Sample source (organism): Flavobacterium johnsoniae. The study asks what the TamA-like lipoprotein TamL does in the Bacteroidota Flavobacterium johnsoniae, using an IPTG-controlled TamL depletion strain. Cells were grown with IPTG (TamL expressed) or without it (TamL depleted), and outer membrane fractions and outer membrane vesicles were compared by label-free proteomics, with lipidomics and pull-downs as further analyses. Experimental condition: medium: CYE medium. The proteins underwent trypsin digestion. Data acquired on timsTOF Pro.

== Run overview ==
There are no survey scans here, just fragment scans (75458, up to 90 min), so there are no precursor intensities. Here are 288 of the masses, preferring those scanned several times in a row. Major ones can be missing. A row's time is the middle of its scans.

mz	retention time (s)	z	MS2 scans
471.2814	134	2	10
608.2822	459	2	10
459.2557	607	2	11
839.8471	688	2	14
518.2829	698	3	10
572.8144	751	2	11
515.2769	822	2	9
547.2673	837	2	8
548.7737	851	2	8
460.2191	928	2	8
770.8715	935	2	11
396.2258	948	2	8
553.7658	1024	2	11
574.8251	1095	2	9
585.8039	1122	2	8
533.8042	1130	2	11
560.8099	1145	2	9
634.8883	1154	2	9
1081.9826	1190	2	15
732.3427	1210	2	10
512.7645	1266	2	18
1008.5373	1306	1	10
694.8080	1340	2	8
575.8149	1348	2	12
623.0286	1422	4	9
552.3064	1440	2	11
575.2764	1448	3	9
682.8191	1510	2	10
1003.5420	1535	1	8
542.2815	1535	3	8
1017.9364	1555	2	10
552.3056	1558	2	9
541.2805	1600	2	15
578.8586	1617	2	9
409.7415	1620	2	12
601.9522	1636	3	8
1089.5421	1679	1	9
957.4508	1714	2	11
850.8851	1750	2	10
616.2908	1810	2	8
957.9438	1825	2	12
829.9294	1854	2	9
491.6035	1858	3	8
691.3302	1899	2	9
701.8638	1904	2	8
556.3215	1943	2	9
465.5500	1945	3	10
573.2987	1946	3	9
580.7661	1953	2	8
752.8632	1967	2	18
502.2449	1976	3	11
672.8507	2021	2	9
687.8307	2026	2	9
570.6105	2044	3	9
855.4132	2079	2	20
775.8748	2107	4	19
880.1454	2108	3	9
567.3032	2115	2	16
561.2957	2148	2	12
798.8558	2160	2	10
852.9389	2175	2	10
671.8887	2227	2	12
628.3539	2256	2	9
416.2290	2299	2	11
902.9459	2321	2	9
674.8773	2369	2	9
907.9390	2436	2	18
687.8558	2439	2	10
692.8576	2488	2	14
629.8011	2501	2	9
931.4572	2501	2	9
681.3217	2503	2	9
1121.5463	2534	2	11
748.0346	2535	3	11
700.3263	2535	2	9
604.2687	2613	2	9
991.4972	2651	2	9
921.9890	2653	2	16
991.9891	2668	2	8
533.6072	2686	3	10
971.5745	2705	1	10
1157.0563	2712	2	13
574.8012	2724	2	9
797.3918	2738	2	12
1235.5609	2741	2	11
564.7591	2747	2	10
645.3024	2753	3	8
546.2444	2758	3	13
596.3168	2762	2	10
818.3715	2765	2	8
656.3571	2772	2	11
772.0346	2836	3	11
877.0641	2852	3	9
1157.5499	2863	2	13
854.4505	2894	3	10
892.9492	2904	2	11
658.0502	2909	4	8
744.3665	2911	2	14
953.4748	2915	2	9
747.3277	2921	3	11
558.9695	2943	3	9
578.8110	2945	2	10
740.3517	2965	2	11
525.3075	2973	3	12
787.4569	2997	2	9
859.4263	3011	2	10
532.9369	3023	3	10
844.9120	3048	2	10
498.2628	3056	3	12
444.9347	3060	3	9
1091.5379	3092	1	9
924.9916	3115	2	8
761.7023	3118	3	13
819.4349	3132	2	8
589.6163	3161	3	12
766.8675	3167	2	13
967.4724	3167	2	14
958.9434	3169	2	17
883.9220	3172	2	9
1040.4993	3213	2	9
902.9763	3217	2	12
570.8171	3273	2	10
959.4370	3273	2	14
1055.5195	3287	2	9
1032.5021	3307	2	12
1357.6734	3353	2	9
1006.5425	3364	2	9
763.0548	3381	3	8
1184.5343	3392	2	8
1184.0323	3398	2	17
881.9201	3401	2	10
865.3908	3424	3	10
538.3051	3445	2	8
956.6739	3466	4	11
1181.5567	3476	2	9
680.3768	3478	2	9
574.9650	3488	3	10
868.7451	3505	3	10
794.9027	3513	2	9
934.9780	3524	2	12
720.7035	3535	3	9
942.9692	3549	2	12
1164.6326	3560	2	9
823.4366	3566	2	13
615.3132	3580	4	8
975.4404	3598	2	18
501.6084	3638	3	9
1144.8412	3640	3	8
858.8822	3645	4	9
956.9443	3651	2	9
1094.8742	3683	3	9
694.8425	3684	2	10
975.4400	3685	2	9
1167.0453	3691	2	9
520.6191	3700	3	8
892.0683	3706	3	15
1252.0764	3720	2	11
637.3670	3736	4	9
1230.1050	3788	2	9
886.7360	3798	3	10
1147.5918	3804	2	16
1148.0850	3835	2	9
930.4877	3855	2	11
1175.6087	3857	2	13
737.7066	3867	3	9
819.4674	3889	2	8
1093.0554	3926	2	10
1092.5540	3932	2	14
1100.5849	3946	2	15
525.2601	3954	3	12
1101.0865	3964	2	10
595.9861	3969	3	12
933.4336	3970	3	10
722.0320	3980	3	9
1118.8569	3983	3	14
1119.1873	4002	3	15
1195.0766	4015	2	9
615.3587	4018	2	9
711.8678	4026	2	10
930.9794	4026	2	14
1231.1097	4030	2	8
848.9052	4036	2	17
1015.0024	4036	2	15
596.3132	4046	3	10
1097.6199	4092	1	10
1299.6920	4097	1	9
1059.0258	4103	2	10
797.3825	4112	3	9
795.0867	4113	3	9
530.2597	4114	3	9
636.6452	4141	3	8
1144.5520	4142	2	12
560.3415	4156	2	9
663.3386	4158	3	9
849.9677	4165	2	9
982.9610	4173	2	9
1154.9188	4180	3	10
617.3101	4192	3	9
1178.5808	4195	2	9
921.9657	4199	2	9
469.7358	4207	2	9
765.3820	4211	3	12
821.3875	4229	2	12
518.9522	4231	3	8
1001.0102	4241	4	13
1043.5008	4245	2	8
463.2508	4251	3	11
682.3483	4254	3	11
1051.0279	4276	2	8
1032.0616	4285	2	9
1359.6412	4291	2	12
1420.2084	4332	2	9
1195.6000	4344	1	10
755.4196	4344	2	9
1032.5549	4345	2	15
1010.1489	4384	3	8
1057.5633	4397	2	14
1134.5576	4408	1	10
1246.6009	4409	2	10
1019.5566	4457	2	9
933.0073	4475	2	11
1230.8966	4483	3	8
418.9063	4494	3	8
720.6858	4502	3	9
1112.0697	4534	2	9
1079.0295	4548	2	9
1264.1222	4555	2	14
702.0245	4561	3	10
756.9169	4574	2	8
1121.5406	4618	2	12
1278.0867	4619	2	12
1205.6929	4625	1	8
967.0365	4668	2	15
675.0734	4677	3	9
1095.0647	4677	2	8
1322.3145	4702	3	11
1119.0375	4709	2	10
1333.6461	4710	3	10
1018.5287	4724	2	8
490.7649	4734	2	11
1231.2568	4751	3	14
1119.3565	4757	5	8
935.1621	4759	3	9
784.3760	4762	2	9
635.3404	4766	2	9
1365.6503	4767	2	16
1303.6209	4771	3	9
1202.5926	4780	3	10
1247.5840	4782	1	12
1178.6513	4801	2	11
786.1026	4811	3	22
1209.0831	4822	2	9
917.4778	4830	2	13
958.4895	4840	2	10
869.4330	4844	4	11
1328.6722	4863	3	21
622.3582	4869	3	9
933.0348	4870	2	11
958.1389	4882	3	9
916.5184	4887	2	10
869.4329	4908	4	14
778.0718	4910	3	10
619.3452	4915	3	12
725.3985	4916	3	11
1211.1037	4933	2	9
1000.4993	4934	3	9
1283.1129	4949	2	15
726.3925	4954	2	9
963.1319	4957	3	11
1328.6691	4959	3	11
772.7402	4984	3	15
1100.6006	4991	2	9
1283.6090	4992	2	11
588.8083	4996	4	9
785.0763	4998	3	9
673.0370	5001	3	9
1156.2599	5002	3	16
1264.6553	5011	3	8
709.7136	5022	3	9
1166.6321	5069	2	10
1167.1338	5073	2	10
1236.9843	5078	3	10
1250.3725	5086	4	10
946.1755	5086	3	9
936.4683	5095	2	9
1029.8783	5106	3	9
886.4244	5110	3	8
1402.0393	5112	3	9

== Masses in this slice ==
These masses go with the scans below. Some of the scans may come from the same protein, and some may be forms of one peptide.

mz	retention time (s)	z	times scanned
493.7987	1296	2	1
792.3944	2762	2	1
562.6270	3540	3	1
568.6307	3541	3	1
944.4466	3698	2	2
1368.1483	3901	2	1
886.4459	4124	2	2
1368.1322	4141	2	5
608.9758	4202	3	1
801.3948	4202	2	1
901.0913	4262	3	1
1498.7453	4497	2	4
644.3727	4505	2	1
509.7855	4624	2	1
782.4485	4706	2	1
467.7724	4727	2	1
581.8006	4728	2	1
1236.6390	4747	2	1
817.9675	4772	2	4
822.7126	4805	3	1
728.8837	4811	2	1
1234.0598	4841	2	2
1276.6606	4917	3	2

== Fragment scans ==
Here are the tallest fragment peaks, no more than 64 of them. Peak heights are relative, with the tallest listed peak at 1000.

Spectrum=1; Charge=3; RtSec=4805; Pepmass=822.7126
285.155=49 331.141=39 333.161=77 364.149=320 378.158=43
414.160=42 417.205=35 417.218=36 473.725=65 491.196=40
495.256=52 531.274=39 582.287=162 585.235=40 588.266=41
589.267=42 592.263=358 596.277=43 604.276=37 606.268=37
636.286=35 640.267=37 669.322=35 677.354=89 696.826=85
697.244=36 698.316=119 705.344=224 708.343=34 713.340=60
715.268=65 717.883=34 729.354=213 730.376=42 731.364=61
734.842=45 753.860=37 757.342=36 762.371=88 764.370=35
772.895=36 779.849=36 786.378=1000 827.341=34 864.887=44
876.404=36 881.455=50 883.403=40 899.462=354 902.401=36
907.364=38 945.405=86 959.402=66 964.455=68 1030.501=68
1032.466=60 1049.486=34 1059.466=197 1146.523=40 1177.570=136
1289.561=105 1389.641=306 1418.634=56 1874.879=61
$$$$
Leading candidate: TDFVELGNSNPDFMLGFSNSFK (99%)
Protein: SusC-like TonB-dependent receptor (Fjoh_4559, A5FB67)
Ions assigned: 786.378 y7, 592.263 b5, 899.462 y8, 364.149 b3, 1389.641 y12, 705.344 b6, 729.354 y6, 1059.466 b10-H2O, 582.287 y5, 1177.570 y10, 1289.561 b12, 677.354 a6, 762.371 b7, 1030.501 y9, 1874.879 y17, 1418.634 b13-H2O, 495.256 y4, 881.455 y8-H2O, 285.155 int. LGN, 414.160 int. SNPD, 491.196 int. PDFM, 604.276 int. PDFML, 876.404 b8

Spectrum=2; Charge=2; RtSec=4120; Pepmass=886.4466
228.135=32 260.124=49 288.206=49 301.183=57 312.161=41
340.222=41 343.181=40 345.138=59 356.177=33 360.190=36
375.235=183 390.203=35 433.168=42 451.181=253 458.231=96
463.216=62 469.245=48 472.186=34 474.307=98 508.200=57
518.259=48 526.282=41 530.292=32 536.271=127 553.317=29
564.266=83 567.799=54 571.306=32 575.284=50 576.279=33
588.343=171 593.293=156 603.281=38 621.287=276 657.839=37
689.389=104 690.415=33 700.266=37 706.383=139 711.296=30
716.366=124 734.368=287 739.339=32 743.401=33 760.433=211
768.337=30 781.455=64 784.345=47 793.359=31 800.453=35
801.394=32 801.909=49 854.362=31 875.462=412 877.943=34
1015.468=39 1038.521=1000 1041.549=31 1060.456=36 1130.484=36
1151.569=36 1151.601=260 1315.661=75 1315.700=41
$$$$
Leading candidate: GITGEYIYDATNVSLR (99%)
Protein: SusC-like TonB-dependent receptor (Fjoh_4559, A5FB67)
Ions assigned: 1038.521 y9, 875.462 y8, 734.368 b7, 621.287 b6, 1151.601 y10, 451.181 int. TGEY, 760.433 y7, 375.235 y3, 588.343 y5, 593.293 a6, 716.366 b7-H2O, 689.389 y6, 474.307 y4, 458.231 b5, 463.216 int. GEYI, 567.799 y10-NH3^2+, 288.206 y2, 603.281 b6-H2O, 657.839 y11^2+, 877.943 precursor-NH3^2+, 743.401 y7-NH3, 801.394 y14^2+

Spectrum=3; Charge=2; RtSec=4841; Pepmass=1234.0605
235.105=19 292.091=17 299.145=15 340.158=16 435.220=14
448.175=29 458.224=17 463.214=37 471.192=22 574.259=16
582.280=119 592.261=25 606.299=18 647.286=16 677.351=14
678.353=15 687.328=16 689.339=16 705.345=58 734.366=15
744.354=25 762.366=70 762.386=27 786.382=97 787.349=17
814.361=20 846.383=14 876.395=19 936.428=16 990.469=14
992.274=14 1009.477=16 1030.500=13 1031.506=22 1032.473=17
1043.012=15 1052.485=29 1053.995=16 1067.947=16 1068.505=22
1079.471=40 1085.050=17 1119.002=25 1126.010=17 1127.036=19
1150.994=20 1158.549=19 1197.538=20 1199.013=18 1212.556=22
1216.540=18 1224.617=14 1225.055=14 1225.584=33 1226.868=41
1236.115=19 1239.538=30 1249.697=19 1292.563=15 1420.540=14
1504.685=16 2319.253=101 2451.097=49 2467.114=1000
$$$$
Relative to scan 1, this peptide measures about 0.99 Da heavier. Recurring here: scan 1's b5, b6, b7, b8, y5, y7 and y9.
Leading candidate: TDFVELGNSN[Deamidated]PDFMLGFSNSFK (80%); alternatively TDFVELGN[Deamidated]SNPDFMLGFSNSFK (5%)
Protein: SusC-like TonB-dependent receptor (Fjoh_4559, A5FB67)
Ions assigned (first sequence): 2467.114 precursor, 582.280 y5, 786.382 y7, 762.366 b7, 705.345 b6, 463.214 b4, 1052.485 y19^2+, 744.354 b7-H2O, 592.261 b5, 876.395 b8, 787.349 y14-H2O^2+, 1126.010 y20^2+, 574.259 b5-H2O, 687.328 b6-H2O, 1504.685 y13, 734.366 a7, 435.220 a4, 1225.055 precursor-H2O^2+, 677.351 a6, 1030.500 y9

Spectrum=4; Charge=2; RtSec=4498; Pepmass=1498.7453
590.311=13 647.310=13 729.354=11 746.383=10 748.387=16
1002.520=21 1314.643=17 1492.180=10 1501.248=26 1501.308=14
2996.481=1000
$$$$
Leading candidate: NQYLQVVAPVGNSAGADFYGINAGSIENK (60%)
Protein: SusC-like TonB-dependent receptor (Fjoh_4559, A5FB67), if the peptide is right
Ions assigned: 2996.481 precursor, 1002.520 y10, 647.310 b5, 590.311 y5, 729.354 b6-NH3, 746.383 b6

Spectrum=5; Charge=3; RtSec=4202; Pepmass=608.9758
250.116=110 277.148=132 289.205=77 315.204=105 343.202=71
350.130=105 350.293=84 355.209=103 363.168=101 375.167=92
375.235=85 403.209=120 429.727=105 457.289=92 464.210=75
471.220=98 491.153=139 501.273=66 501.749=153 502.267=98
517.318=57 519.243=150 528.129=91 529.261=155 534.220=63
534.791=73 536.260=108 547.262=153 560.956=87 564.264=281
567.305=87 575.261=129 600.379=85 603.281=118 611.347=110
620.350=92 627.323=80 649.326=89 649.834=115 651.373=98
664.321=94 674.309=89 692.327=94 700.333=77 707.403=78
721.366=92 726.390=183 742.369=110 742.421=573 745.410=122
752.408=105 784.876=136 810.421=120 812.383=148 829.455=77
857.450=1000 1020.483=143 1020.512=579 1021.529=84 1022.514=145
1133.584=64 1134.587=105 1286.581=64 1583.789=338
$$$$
Leading candidate: AGITGEYIYDAT[Dehydrated]NVSLR (80%)
Protein: SusC-like TonB-dependent receptor (Fjoh_4559, A5FB67), if the peptide is right
Ions assigned: 857.450 y8, 1020.512 y9, 742.421 y7, 1583.789 y14, 529.261 b6, 501.749 y9-H2O^2+, 315.204 a4, 692.327 b7, 674.309 b7-H2O, 567.305 y10^2+, 375.235 y3, 343.202 b4, 1133.584 y10

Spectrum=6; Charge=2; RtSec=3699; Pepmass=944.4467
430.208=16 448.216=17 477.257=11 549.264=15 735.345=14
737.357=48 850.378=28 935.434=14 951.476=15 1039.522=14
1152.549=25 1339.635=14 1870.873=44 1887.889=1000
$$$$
Leading candidate: GDKFTWDSTINFSQNK (90%)
Protein: SusC-like TonB-dependent receptor (Fjoh_4559, A5FB67)
Ions assigned: 1887.889 precursor, 737.357 y6, 850.378 b7, 448.216 b4, 430.208 b4-H2O, 549.264 b5, 951.476 y8, 1339.635 y11, 735.345 b6, 935.434 precursor-H2O^2+

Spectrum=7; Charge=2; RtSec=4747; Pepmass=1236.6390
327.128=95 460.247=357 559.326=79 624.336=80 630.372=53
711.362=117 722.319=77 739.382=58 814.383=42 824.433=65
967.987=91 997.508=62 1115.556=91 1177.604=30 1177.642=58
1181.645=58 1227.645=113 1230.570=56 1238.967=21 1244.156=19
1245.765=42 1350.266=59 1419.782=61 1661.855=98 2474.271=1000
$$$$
Leading candidate: DPNIALSTGQGLQGVDIYGLPSTR (90%)
Protein: SusC-like TonB-dependent receptor (Fjoh_4559, A5FB67)
Ions assigned: 460.247 y4, 711.362 b7, 1227.645 precursor-H2O^2+, 1661.855 b17-H2O, 327.128 b3, 624.336 b6, 997.508 b10, 1177.604 y11

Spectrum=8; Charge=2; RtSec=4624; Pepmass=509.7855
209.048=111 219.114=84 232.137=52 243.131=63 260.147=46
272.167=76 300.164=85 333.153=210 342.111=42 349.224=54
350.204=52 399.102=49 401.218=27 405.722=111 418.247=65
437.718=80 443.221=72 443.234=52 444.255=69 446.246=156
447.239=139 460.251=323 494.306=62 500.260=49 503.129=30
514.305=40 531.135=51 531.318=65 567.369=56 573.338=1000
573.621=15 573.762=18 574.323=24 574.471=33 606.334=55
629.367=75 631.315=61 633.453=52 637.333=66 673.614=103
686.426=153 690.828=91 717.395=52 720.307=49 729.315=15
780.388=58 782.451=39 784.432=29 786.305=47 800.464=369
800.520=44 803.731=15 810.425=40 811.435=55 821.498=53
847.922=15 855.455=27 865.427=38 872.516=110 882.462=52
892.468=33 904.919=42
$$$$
Leading candidate: FANILIDGR (98%)
Protein: SusC-like TonB-dependent receptor (Fjoh_4559, A5FB67)
Ions assigned: 573.338 y5, 800.464 y7, 460.251 y4, 333.153 b3, 446.246 b4, 686.426 y6, 219.114 b2, 443.221 y4-NH3, 418.247 a4, 232.137 y2, 782.451 y7-H2O

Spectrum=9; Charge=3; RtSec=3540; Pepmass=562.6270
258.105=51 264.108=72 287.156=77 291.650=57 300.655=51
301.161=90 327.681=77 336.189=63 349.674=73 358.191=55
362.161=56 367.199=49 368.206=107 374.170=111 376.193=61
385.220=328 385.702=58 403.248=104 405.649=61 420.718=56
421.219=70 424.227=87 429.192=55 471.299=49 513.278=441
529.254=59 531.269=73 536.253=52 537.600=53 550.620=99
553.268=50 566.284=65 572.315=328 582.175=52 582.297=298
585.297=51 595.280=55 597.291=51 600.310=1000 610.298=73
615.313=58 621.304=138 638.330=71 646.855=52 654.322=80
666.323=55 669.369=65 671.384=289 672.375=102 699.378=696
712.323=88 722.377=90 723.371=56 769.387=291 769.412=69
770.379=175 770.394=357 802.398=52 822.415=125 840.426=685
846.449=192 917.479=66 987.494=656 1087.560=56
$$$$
Leading candidate: REVQSVFAAT[Dehydrated]TFGYK (80%); alternatively REVQSVFAATT[Dehydrated]FGYK (5%)
Protein: SusC-like TonB-dependent receptor (Fjoh_4559, A5FB67)
Ions assigned (first sequence): 600.310 b5, 699.378 b6, 840.426 y8, 987.494 y9, 513.278 b4, 572.315 a5, 385.220 b3, 582.297 b5-H2O, 769.387 y7, 671.384 a6, 846.449 b7, 770.379 b14^2+, 822.415 y8-H2O, 917.479 b8, 376.193 y7-H2O^2+, 615.313 y5, 291.650 b5-H2O^2+, 420.718 y8^2+, 300.655 b5^2+, 367.199 y3

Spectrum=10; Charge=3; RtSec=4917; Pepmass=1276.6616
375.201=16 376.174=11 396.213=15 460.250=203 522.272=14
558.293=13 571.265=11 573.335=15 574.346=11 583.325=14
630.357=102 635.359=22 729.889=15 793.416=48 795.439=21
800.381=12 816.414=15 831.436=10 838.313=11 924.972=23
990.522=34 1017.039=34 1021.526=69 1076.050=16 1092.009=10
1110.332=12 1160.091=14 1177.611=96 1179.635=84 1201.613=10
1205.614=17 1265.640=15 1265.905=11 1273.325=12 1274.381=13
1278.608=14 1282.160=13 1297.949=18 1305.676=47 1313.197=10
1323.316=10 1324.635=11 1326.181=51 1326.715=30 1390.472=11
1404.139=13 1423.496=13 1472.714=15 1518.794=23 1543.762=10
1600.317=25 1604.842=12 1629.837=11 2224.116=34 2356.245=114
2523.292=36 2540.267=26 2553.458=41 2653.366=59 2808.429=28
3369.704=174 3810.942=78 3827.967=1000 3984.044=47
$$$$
Leading candidate: NLFFIYKDAPFDPNIALSTGQGLQGVDIYGLPSTR (90%)
Protein: SusC-like TonB-dependent receptor (Fjoh_4559, A5FB67)
Ions assigned: 3827.967 precursor, 460.250 y4, 630.357 y6, 1177.611 y11, 1021.526 y9, 1326.181 b24^2+, 793.416 y7, 1305.676 y12, 2523.292 b23, 1017.039 y20^2+, 990.522 b17^2+, 924.972 y18^2+, 635.359 b5, 1205.614 b22^2+, 375.201 b3, 1076.050 b19-NH3^2+, 573.335 y5, 729.889 y14-NH3^2+, 522.272 b4

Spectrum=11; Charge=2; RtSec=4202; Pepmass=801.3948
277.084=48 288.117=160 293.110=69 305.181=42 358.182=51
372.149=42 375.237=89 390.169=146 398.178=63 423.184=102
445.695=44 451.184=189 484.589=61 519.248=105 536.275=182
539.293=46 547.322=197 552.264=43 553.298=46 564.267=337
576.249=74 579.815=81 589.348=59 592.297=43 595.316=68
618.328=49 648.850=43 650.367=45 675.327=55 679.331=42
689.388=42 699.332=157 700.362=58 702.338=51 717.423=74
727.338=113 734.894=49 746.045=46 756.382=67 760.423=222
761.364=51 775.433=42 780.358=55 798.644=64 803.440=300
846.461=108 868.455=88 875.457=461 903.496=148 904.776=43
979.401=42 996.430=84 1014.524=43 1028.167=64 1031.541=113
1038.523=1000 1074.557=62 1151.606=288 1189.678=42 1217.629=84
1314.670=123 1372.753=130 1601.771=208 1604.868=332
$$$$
Relative to scan 2, the neutral mass is about 170.10 Da lighter. The peaks in common include scan 2's y3, y6, y7, y8, y9 and y10. Moved by the same mass: scan 2's b6 to 451.184 (b4 here), b7 to 564.267 (b5 here).
Leading candidate: TGEYIYDATNVSLR (99%)
Protein: SusC-like TonB-dependent receptor (Fjoh_4559, A5FB67)
Ions assigned: 1038.523 y9, 875.457 y8, 564.267 b5, 1151.606 y10, 760.423 y7, 451.184 b4, 536.275 a5, 288.117 b3, 699.332 a6, 1314.670 y11, 727.338 b6, 375.237 y3, 996.430 b9-H2O, 689.388 y6

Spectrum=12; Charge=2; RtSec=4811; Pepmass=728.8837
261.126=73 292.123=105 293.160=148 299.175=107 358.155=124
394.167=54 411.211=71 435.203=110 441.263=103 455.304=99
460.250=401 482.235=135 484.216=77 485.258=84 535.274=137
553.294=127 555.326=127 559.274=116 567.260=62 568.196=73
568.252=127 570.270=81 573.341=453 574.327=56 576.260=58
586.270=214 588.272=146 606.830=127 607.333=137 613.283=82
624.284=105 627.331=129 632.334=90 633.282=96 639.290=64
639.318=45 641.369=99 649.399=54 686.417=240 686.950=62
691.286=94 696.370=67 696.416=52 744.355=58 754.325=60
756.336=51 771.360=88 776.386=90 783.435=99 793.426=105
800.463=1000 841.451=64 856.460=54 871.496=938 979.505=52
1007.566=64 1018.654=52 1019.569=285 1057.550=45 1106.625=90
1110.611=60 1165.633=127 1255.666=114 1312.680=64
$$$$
Compared with scan 8, the neutral mass is about 438.20 Da heavier. Recurring here: that scan's y4, y5, y6 and y7. Shifted by that mass: that scan's b3 to 771.360 (b7 here).
Leading candidate: FGSFFANILIDGR (99%)
Protein: SusC-like TonB-dependent receptor (Fjoh_4559, A5FB67)
Ions assigned: 800.463 y7, 871.496 y8, 573.341 y5, 460.250 y4, 686.417 y6, 586.270 b5, 555.326 y5-H2O, 568.252 b5-H2O, 1165.633 y10, 783.435 y7-NH3, 771.360 b7, 639.290 b6-H2O, 754.325 b7-NH3, 1110.611 b10, 574.327 y10-H2O^2+, 979.505 b9-H2O

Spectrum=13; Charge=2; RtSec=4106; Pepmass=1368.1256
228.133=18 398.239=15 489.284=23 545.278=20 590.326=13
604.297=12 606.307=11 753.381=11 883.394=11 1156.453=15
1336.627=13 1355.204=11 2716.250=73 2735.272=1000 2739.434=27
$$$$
Leading candidate: INAVM[Oxidation]PDGTAVTTMDAQSYYTTVGGR (55%)
Protein: SusC-like TonB-dependent receptor (Fjoh_4559, A5FB67), if the peptide is right
Ions assigned: 2735.272 precursor, 489.284 y5, 545.278 b5, 228.133 b2, 398.239 b4, 590.326 y6, 753.381 y7

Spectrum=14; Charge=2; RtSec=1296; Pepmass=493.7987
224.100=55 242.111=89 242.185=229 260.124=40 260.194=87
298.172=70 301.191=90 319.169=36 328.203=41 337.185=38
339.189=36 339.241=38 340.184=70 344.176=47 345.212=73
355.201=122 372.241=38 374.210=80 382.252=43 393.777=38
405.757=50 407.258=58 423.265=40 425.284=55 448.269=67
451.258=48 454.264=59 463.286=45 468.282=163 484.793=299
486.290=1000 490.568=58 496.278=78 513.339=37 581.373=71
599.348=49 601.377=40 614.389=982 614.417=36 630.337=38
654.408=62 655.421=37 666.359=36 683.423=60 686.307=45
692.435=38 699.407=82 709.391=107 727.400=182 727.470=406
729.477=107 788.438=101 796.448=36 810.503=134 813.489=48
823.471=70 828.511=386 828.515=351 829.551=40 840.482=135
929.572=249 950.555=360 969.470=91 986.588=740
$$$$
Leading candidate: GTTLKPELK (99%)
Protein: SusC-like TonB-dependent receptor (Fjoh_4559, A5FB67)
Ions assigned: 486.290 y4, 614.389 y5, 986.588 precursor, 727.470 y6, 828.515 y7, 484.793 precursor-H2O^2+, 929.572 y8, 242.185 y2-H2O, 727.400 b7, 468.282 y4-H2O, 840.482 b8, 810.503 y7-H2O, 355.201 b4-H2O, 709.391 b7-H2O, 242.111 b3-H2O, 260.194 y2, 699.407 a7, 823.471 b8-NH3, 340.184 int. PEL, 405.757 y7-H2O^2+, 260.124 b3, 339.241 int. LKP

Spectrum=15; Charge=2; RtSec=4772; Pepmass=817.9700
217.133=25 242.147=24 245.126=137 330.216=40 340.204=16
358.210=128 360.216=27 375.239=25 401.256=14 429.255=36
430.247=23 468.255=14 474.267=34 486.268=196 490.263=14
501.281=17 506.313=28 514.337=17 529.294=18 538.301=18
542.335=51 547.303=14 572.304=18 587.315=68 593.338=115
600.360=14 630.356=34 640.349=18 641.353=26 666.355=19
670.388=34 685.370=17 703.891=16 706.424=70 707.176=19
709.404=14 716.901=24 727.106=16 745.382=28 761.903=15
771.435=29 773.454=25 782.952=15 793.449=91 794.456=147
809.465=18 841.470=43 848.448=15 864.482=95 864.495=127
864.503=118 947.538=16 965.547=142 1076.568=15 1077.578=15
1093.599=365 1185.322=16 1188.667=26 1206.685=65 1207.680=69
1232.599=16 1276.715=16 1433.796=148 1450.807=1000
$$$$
Leading candidate: ALPFIQTASISFIAR (99%)
Protein: SusC-like TonB-dependent receptor (Fjoh_4559, A5FB67)
Ions assigned: 1450.807 y13, 1093.599 y10, 486.268 int. PFIQ, 1433.796 y13-NH3, 965.547 y9, 245.126 int. PF, 358.210 int. LPF, 864.495 y8, 593.338 y5, 793.449 y7, 706.424 y6, 1207.680 y11 M+1, 587.315 int. PFIQT, 1206.685 y11, 542.335 b5, 429.255 b4, 474.267 y9-H2O^2+, 670.388 b6, 771.435 b7, 506.313 y4, 1188.667 y11-H2O, 217.133 int. PF-CO, 773.454 y14-H2O^2+, 716.901 y13-H2O^2+, 809.465 precursor-NH3^2+, 538.301 y10-H2O^2+, 514.337 a5, 947.538 y9-H2O, 1276.715 b12, 1077.578 y10-NH3 M+1, 1076.568 y10-NH3, 547.303 y10^2+, 401.256 a4

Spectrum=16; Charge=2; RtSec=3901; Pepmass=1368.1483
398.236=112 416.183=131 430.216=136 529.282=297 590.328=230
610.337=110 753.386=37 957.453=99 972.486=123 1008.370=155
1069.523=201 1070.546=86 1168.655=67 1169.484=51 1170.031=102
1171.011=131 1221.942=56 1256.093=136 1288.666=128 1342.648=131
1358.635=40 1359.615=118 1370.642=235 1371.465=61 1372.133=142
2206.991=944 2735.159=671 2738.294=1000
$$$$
Leading candidate: INAVMPDGTAVTTM[Oxidation]DAQSYYTTVGGR (60%)
Protein: SusC-like TonB-dependent receptor (Fjoh_4559, A5FB67), if the peptide is right
Ions assigned: 2206.991 y21, 529.282 b5, 590.328 y6, 1069.523 b11, 1359.615 precursor-NH3^2+, 398.236 b4, 753.386 y7

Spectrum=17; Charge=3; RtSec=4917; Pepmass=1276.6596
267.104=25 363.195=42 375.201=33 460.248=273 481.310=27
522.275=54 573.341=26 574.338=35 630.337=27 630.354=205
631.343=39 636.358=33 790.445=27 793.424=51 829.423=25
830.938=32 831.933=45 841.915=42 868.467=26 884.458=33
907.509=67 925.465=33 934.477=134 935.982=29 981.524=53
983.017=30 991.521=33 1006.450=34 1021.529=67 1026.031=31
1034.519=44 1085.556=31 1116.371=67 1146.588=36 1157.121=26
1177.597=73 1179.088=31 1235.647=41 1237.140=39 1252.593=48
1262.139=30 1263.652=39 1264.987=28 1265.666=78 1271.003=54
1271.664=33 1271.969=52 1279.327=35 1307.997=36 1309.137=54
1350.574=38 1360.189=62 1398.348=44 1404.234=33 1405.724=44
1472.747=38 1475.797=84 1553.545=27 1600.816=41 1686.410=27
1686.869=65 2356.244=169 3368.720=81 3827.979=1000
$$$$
Same precursor as scan 10 and at about the same time. Shared peaks include that scan's b3, b4, y4, y5, y6, y7 and y9.
Leading candidate: NLFFIYKDAPFDPNIALSTGQGLQGVDIYGLPSTR (90%)
Protein: SusC-like TonB-dependent receptor (Fjoh_4559, A5FB67)
Ions assigned: 3827.979 precursor, 460.248 y4, 630.354 y6, 1475.797 y14, 3368.720 b31, 1021.529 y9, 522.275 b4, 1271.003 precursor-NH3^3+, 981.524 y19^2+, 793.424 y7, 363.195 y3, 841.915 b14^2+, 375.201 b3, 925.465 b16-NH3^2+, 1404.234 b26^2+, 830.938 y16^2+, 1262.139 b23^2+, 573.341 y5

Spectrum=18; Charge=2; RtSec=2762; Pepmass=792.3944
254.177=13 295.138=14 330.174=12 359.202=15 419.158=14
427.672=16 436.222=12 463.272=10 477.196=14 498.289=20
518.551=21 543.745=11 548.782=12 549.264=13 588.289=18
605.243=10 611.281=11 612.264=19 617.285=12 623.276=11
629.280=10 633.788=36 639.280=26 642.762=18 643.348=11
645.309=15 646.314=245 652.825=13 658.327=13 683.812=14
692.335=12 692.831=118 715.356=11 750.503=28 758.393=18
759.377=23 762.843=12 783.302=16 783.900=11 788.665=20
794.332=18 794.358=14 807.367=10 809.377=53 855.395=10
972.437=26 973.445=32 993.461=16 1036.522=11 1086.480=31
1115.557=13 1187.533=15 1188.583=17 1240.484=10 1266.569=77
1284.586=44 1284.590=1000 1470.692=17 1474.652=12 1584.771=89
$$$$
Leading candidate: ISVPTNYYPNGSGSK (90%)
Protein: SusC-like TonB-dependent receptor (Fjoh_4559, A5FB67)
Ions assigned: 646.314 y7, 1266.569 y12-H2O, 809.377 y8, 1284.586 y12, 633.788 y12-H2O^2+, 1086.480 y10, 639.280 int. PTNYY, 972.437 y9, 498.289 b5, 1470.692 y14, 1188.583 b11-H2O, 1187.533 y11, 683.812 y13-NH3^2+, 549.264 y6, 692.335 y13^2+, 543.745 y10^2+, 629.280 y7-NH3

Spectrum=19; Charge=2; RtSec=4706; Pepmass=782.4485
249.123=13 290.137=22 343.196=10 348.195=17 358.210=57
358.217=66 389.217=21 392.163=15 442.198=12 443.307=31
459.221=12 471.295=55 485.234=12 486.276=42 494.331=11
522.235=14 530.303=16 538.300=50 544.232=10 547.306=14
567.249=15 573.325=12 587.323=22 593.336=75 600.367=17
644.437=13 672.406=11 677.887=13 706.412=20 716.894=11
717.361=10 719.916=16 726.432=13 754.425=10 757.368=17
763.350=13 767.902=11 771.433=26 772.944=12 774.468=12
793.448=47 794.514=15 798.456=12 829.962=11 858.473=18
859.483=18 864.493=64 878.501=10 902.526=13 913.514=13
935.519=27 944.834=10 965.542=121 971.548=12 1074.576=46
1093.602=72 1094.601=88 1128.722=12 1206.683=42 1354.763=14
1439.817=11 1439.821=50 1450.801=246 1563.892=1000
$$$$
Relative to scan 15, this peptide measures about 71.04 Da lighter. Shared peaks include scan 15's y6, y7, y8, y9, y10, y10^2+, y11 and y13. Moved by the same mass: that scan's b4 to 358.210 (b3 here), b5 to 471.295 (b4 here).
Leading candidate: LPFIQTASISFIAR (99%)
Protein: SusC-like TonB-dependent receptor (Fjoh_4559, A5FB67)
Ions assigned: 1563.892 precursor, 1450.801 y13, 965.542 y9, 1094.601 y10 M+1, 593.336 y5, 1093.602 y10, 864.493 y8, 358.210 b3, 471.295 b4, 538.300 y10-H2O^2+, 793.448 y7, 1206.683 y11, 771.433 b7, 389.217 int. FIQ, 706.412 y6, 859.483 b8 M+1, 858.473 b8, 547.306 y10^2+, 971.548 b9, 716.894 y13-H2O^2+, 343.196 int. IQT, 754.425 b7-NH3

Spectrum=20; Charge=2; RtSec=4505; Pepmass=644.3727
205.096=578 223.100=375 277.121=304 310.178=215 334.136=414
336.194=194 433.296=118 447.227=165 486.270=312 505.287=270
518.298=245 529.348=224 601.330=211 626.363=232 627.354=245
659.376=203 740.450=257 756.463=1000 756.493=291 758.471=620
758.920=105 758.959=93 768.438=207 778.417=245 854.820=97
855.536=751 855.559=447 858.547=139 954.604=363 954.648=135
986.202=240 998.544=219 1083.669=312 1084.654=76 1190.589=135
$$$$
Leading candidate: GFEVVLNAGIIR (90%)
Protein: SusC-like TonB-dependent receptor (Fjoh_4559, A5FB67)
Ions assigned: 756.463 y7, 855.536 y8, 205.096 b2, 334.136 b3, 954.604 y9, 1083.669 y10, 627.354 b6-H2O, 626.363 y6-NH3, 529.348 y5

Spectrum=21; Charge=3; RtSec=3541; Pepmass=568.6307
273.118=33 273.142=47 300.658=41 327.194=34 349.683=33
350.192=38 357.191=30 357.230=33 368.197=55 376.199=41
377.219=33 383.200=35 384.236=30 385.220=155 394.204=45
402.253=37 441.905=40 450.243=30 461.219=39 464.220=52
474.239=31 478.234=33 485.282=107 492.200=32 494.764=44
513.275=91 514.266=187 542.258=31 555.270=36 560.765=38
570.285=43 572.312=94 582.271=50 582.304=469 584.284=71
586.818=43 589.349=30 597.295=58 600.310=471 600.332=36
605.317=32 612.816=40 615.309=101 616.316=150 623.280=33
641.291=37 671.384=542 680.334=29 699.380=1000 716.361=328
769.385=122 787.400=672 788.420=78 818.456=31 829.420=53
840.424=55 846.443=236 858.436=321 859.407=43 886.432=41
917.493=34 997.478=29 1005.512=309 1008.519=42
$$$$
Leading candidate: REVQSVFAATTFGYK (99%)
Protein: SusC-like TonB-dependent receptor (Fjoh_4559, A5FB67)
Ions assigned: 699.380 b6, 787.400 y7, 671.384 a6, 600.310 b5, 582.304 b5-H2O, 716.361 y6, 858.436 y8, 1005.512 y9, 846.443 b7, 514.266 y4, 385.220 b3, 769.385 y7-H2O, 485.282 a4, 615.309 y5, 572.312 a5, 513.275 b4, 368.197 b3-NH3, 840.424 y8-H2O, 829.420 b7-NH3, 394.204 y7^2+, 494.764 b9^2+, 300.658 b5^2+, 350.192 b6^2+, 917.493 b8, 349.683 y6-H2O^2+, 818.456 a7, 450.243 b8-H2O^2+

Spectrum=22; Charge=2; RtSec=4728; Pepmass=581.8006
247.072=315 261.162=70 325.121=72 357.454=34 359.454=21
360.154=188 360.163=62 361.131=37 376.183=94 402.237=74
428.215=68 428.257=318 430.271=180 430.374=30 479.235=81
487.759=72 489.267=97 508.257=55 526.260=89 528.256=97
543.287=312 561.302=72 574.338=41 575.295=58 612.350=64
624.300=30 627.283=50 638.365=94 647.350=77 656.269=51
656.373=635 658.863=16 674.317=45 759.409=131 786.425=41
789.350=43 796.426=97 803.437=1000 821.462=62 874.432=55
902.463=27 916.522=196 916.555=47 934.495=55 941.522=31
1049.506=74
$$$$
Leading candidate: DMLFLDLT[Dehydrated]GR (85%)
Protein: SusC-like TonB-dependent receptor (Fjoh_4559, A5FB67)
Ions assigned: 803.437 y7, 656.373 y6, 428.257 y4, 247.072 b2, 543.287 y5, 916.522 y8, 489.267 int. LFLD, 376.183 int. FLD, 638.365 y6-H2O, 526.260 y5-NH3, 360.163 b3, 786.425 y7-NH3

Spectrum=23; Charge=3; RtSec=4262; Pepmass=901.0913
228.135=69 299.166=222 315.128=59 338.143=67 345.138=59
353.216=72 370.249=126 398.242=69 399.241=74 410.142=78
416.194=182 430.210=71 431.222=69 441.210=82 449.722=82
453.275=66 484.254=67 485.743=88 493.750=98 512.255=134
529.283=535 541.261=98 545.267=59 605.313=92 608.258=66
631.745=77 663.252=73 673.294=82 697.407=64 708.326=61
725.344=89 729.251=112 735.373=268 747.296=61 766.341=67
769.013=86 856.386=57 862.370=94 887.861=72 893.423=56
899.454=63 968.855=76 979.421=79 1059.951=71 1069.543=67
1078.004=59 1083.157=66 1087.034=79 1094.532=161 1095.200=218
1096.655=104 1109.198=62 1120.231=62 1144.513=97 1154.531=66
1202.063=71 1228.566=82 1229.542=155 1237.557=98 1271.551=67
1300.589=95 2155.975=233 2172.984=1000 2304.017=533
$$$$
Leading candidate: INAVMPDGTAVTTMDAQSYYT[Dehydrated]TVGGR (20%); alternatively INAVMPDGTAVTTMDAQSYYTT[Dehydrated]VGGR (20%)
Protein: SusC-like TonB-dependent receptor (Fjoh_4559, A5FB67), if the peptide is right
Ions assigned (first sequence): 2172.984 y21, 529.283 b5, 2304.017 y22, 735.373 y7, 2155.975 y21-NH3, 299.166 b3, 416.194 int. NAVM, 512.255 b5-NH3, 541.261 int. PDGTAV, 1237.557 y24^2+, 441.210 y8-NH3^2+, 449.722 y8^2+, 1228.566 y24-H2O^2+, 1202.063 y23^2+, 228.135 b2, 398.242 b4, 766.341 y14^2+, 1069.543 b11, 315.128 int. DAQ, 345.138 int. DGTA, 1078.004 y21-H2O^2+, 893.423 y17-NH3^2+

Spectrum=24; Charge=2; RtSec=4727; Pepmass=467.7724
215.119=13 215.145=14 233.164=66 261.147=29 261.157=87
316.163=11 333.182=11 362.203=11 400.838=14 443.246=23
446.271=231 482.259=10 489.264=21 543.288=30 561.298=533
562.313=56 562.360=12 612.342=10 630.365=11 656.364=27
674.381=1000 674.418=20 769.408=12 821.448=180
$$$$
Leading candidate: LFLDLTGR (99%)
Protein: SusC-like TonB-dependent receptor (Fjoh_4559, A5FB67)
Ions assigned: 674.381 y6, 561.298 y5, 446.271 y4, 821.448 y7, 261.157 b2, 233.164 a2, 543.288 y5-H2O, 656.364 y6-H2O, 443.246 int. LDLT, 489.264 b4, 316.163 y3-NH3, 333.182 y3

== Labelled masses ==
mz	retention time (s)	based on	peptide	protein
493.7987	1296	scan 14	GTTLKPELK	SusC-like TonB-dependent receptor (A5FB67)
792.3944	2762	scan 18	ISVPTNYYPNGSGSK	SusC-like TonB-dependent receptor (A5FB67)
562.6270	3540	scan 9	REVQSVFAAT[Dehydrated]TFGYK (site uncertain)	SusC-like TonB-dependent receptor (A5FB67)
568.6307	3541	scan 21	REVQSVFAATTFGYK	SusC-like TonB-dependent receptor (A5FB67)
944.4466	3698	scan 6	GDKFTWDSTINFSQNK	SusC-like TonB-dependent receptor (A5FB67)
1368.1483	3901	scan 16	INAVMPDGTAVTTM[Oxidation]DAQSYYTTVGGR (uncertain)	SusC-like TonB-dependent receptor (A5FB67), if the peptide is right
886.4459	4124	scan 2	GITGEYIYDATNVSLR	SusC-like TonB-dependent receptor (A5FB67)
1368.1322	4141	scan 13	INAVM[Oxidation]PDGTAVTTMDAQSYYTTVGGR (uncertain)	SusC-like TonB-dependent receptor (A5FB67), if the peptide is right
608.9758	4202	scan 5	AGITGEYIYDAT[Dehydrated]NVSLR (uncertain)	SusC-like TonB-dependent receptor (A5FB67), if the peptide is right
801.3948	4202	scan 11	TGEYIYDATNVSLR	SusC-like TonB-dependent receptor (A5FB67)
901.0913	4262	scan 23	INAVMPDGTAVTTMDAQSYYT[Dehydrated]TVGGR (only a guess)	SusC-like TonB-dependent receptor (A5FB67), if the peptide is right
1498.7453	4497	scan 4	NQYLQVVAPVGNSAGADFYGINAGSIENK (uncertain)	SusC-like TonB-dependent receptor (A5FB67), if the peptide is right
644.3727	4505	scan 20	GFEVVLNAGIIR	SusC-like TonB-dependent receptor (A5FB67)
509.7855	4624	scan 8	FANILIDGR	SusC-like TonB-dependent receptor (A5FB67)
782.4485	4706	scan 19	LPFIQTASISFIAR	SusC-like TonB-dependent receptor (A5FB67)
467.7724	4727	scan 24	LFLDLTGR	SusC-like TonB-dependent receptor (A5FB67)
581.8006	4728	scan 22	DMLFLDLT[Dehydrated]GR	SusC-like TonB-dependent receptor (A5FB67)
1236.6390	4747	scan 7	DPNIALSTGQGLQGVDIYGLPSTR	SusC-like TonB-dependent receptor (A5FB67)
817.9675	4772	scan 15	ALPFIQTASISFIAR	SusC-like TonB-dependent receptor (A5FB67)
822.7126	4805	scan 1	TDFVELGNSNPDFMLGFSNSFK	SusC-like TonB-dependent receptor (A5FB67)
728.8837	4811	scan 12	FGSFFANILIDGR	SusC-like TonB-dependent receptor (A5FB67)
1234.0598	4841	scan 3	TDFVELGNSN[Deamidated]PDFMLGFSNSFK (site uncertain)	SusC-like TonB-dependent receptor (A5FB67)
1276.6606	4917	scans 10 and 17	NLFFIYKDAPFDPNIALSTGQGLQGVDIYGLPSTR	SusC-like TonB-dependent receptor (A5FB67)

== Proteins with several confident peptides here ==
- Scans 1, 2, 3, 6, 7, 8, 9, 10, 11, 12, 14, 15, 17, 18, 19, 20, 21, 22 and 24: 16 peptides of SusC-like TonB-dependent receptor (Fjoh_4559, A5FB67). These scans cover residues 572-596, 652-666, 676-684, 742-769, 830-864, 924-939 and 951-1000 of its 1010 residues. Scans 4, 5, 13, 16 and 23 may belong here too.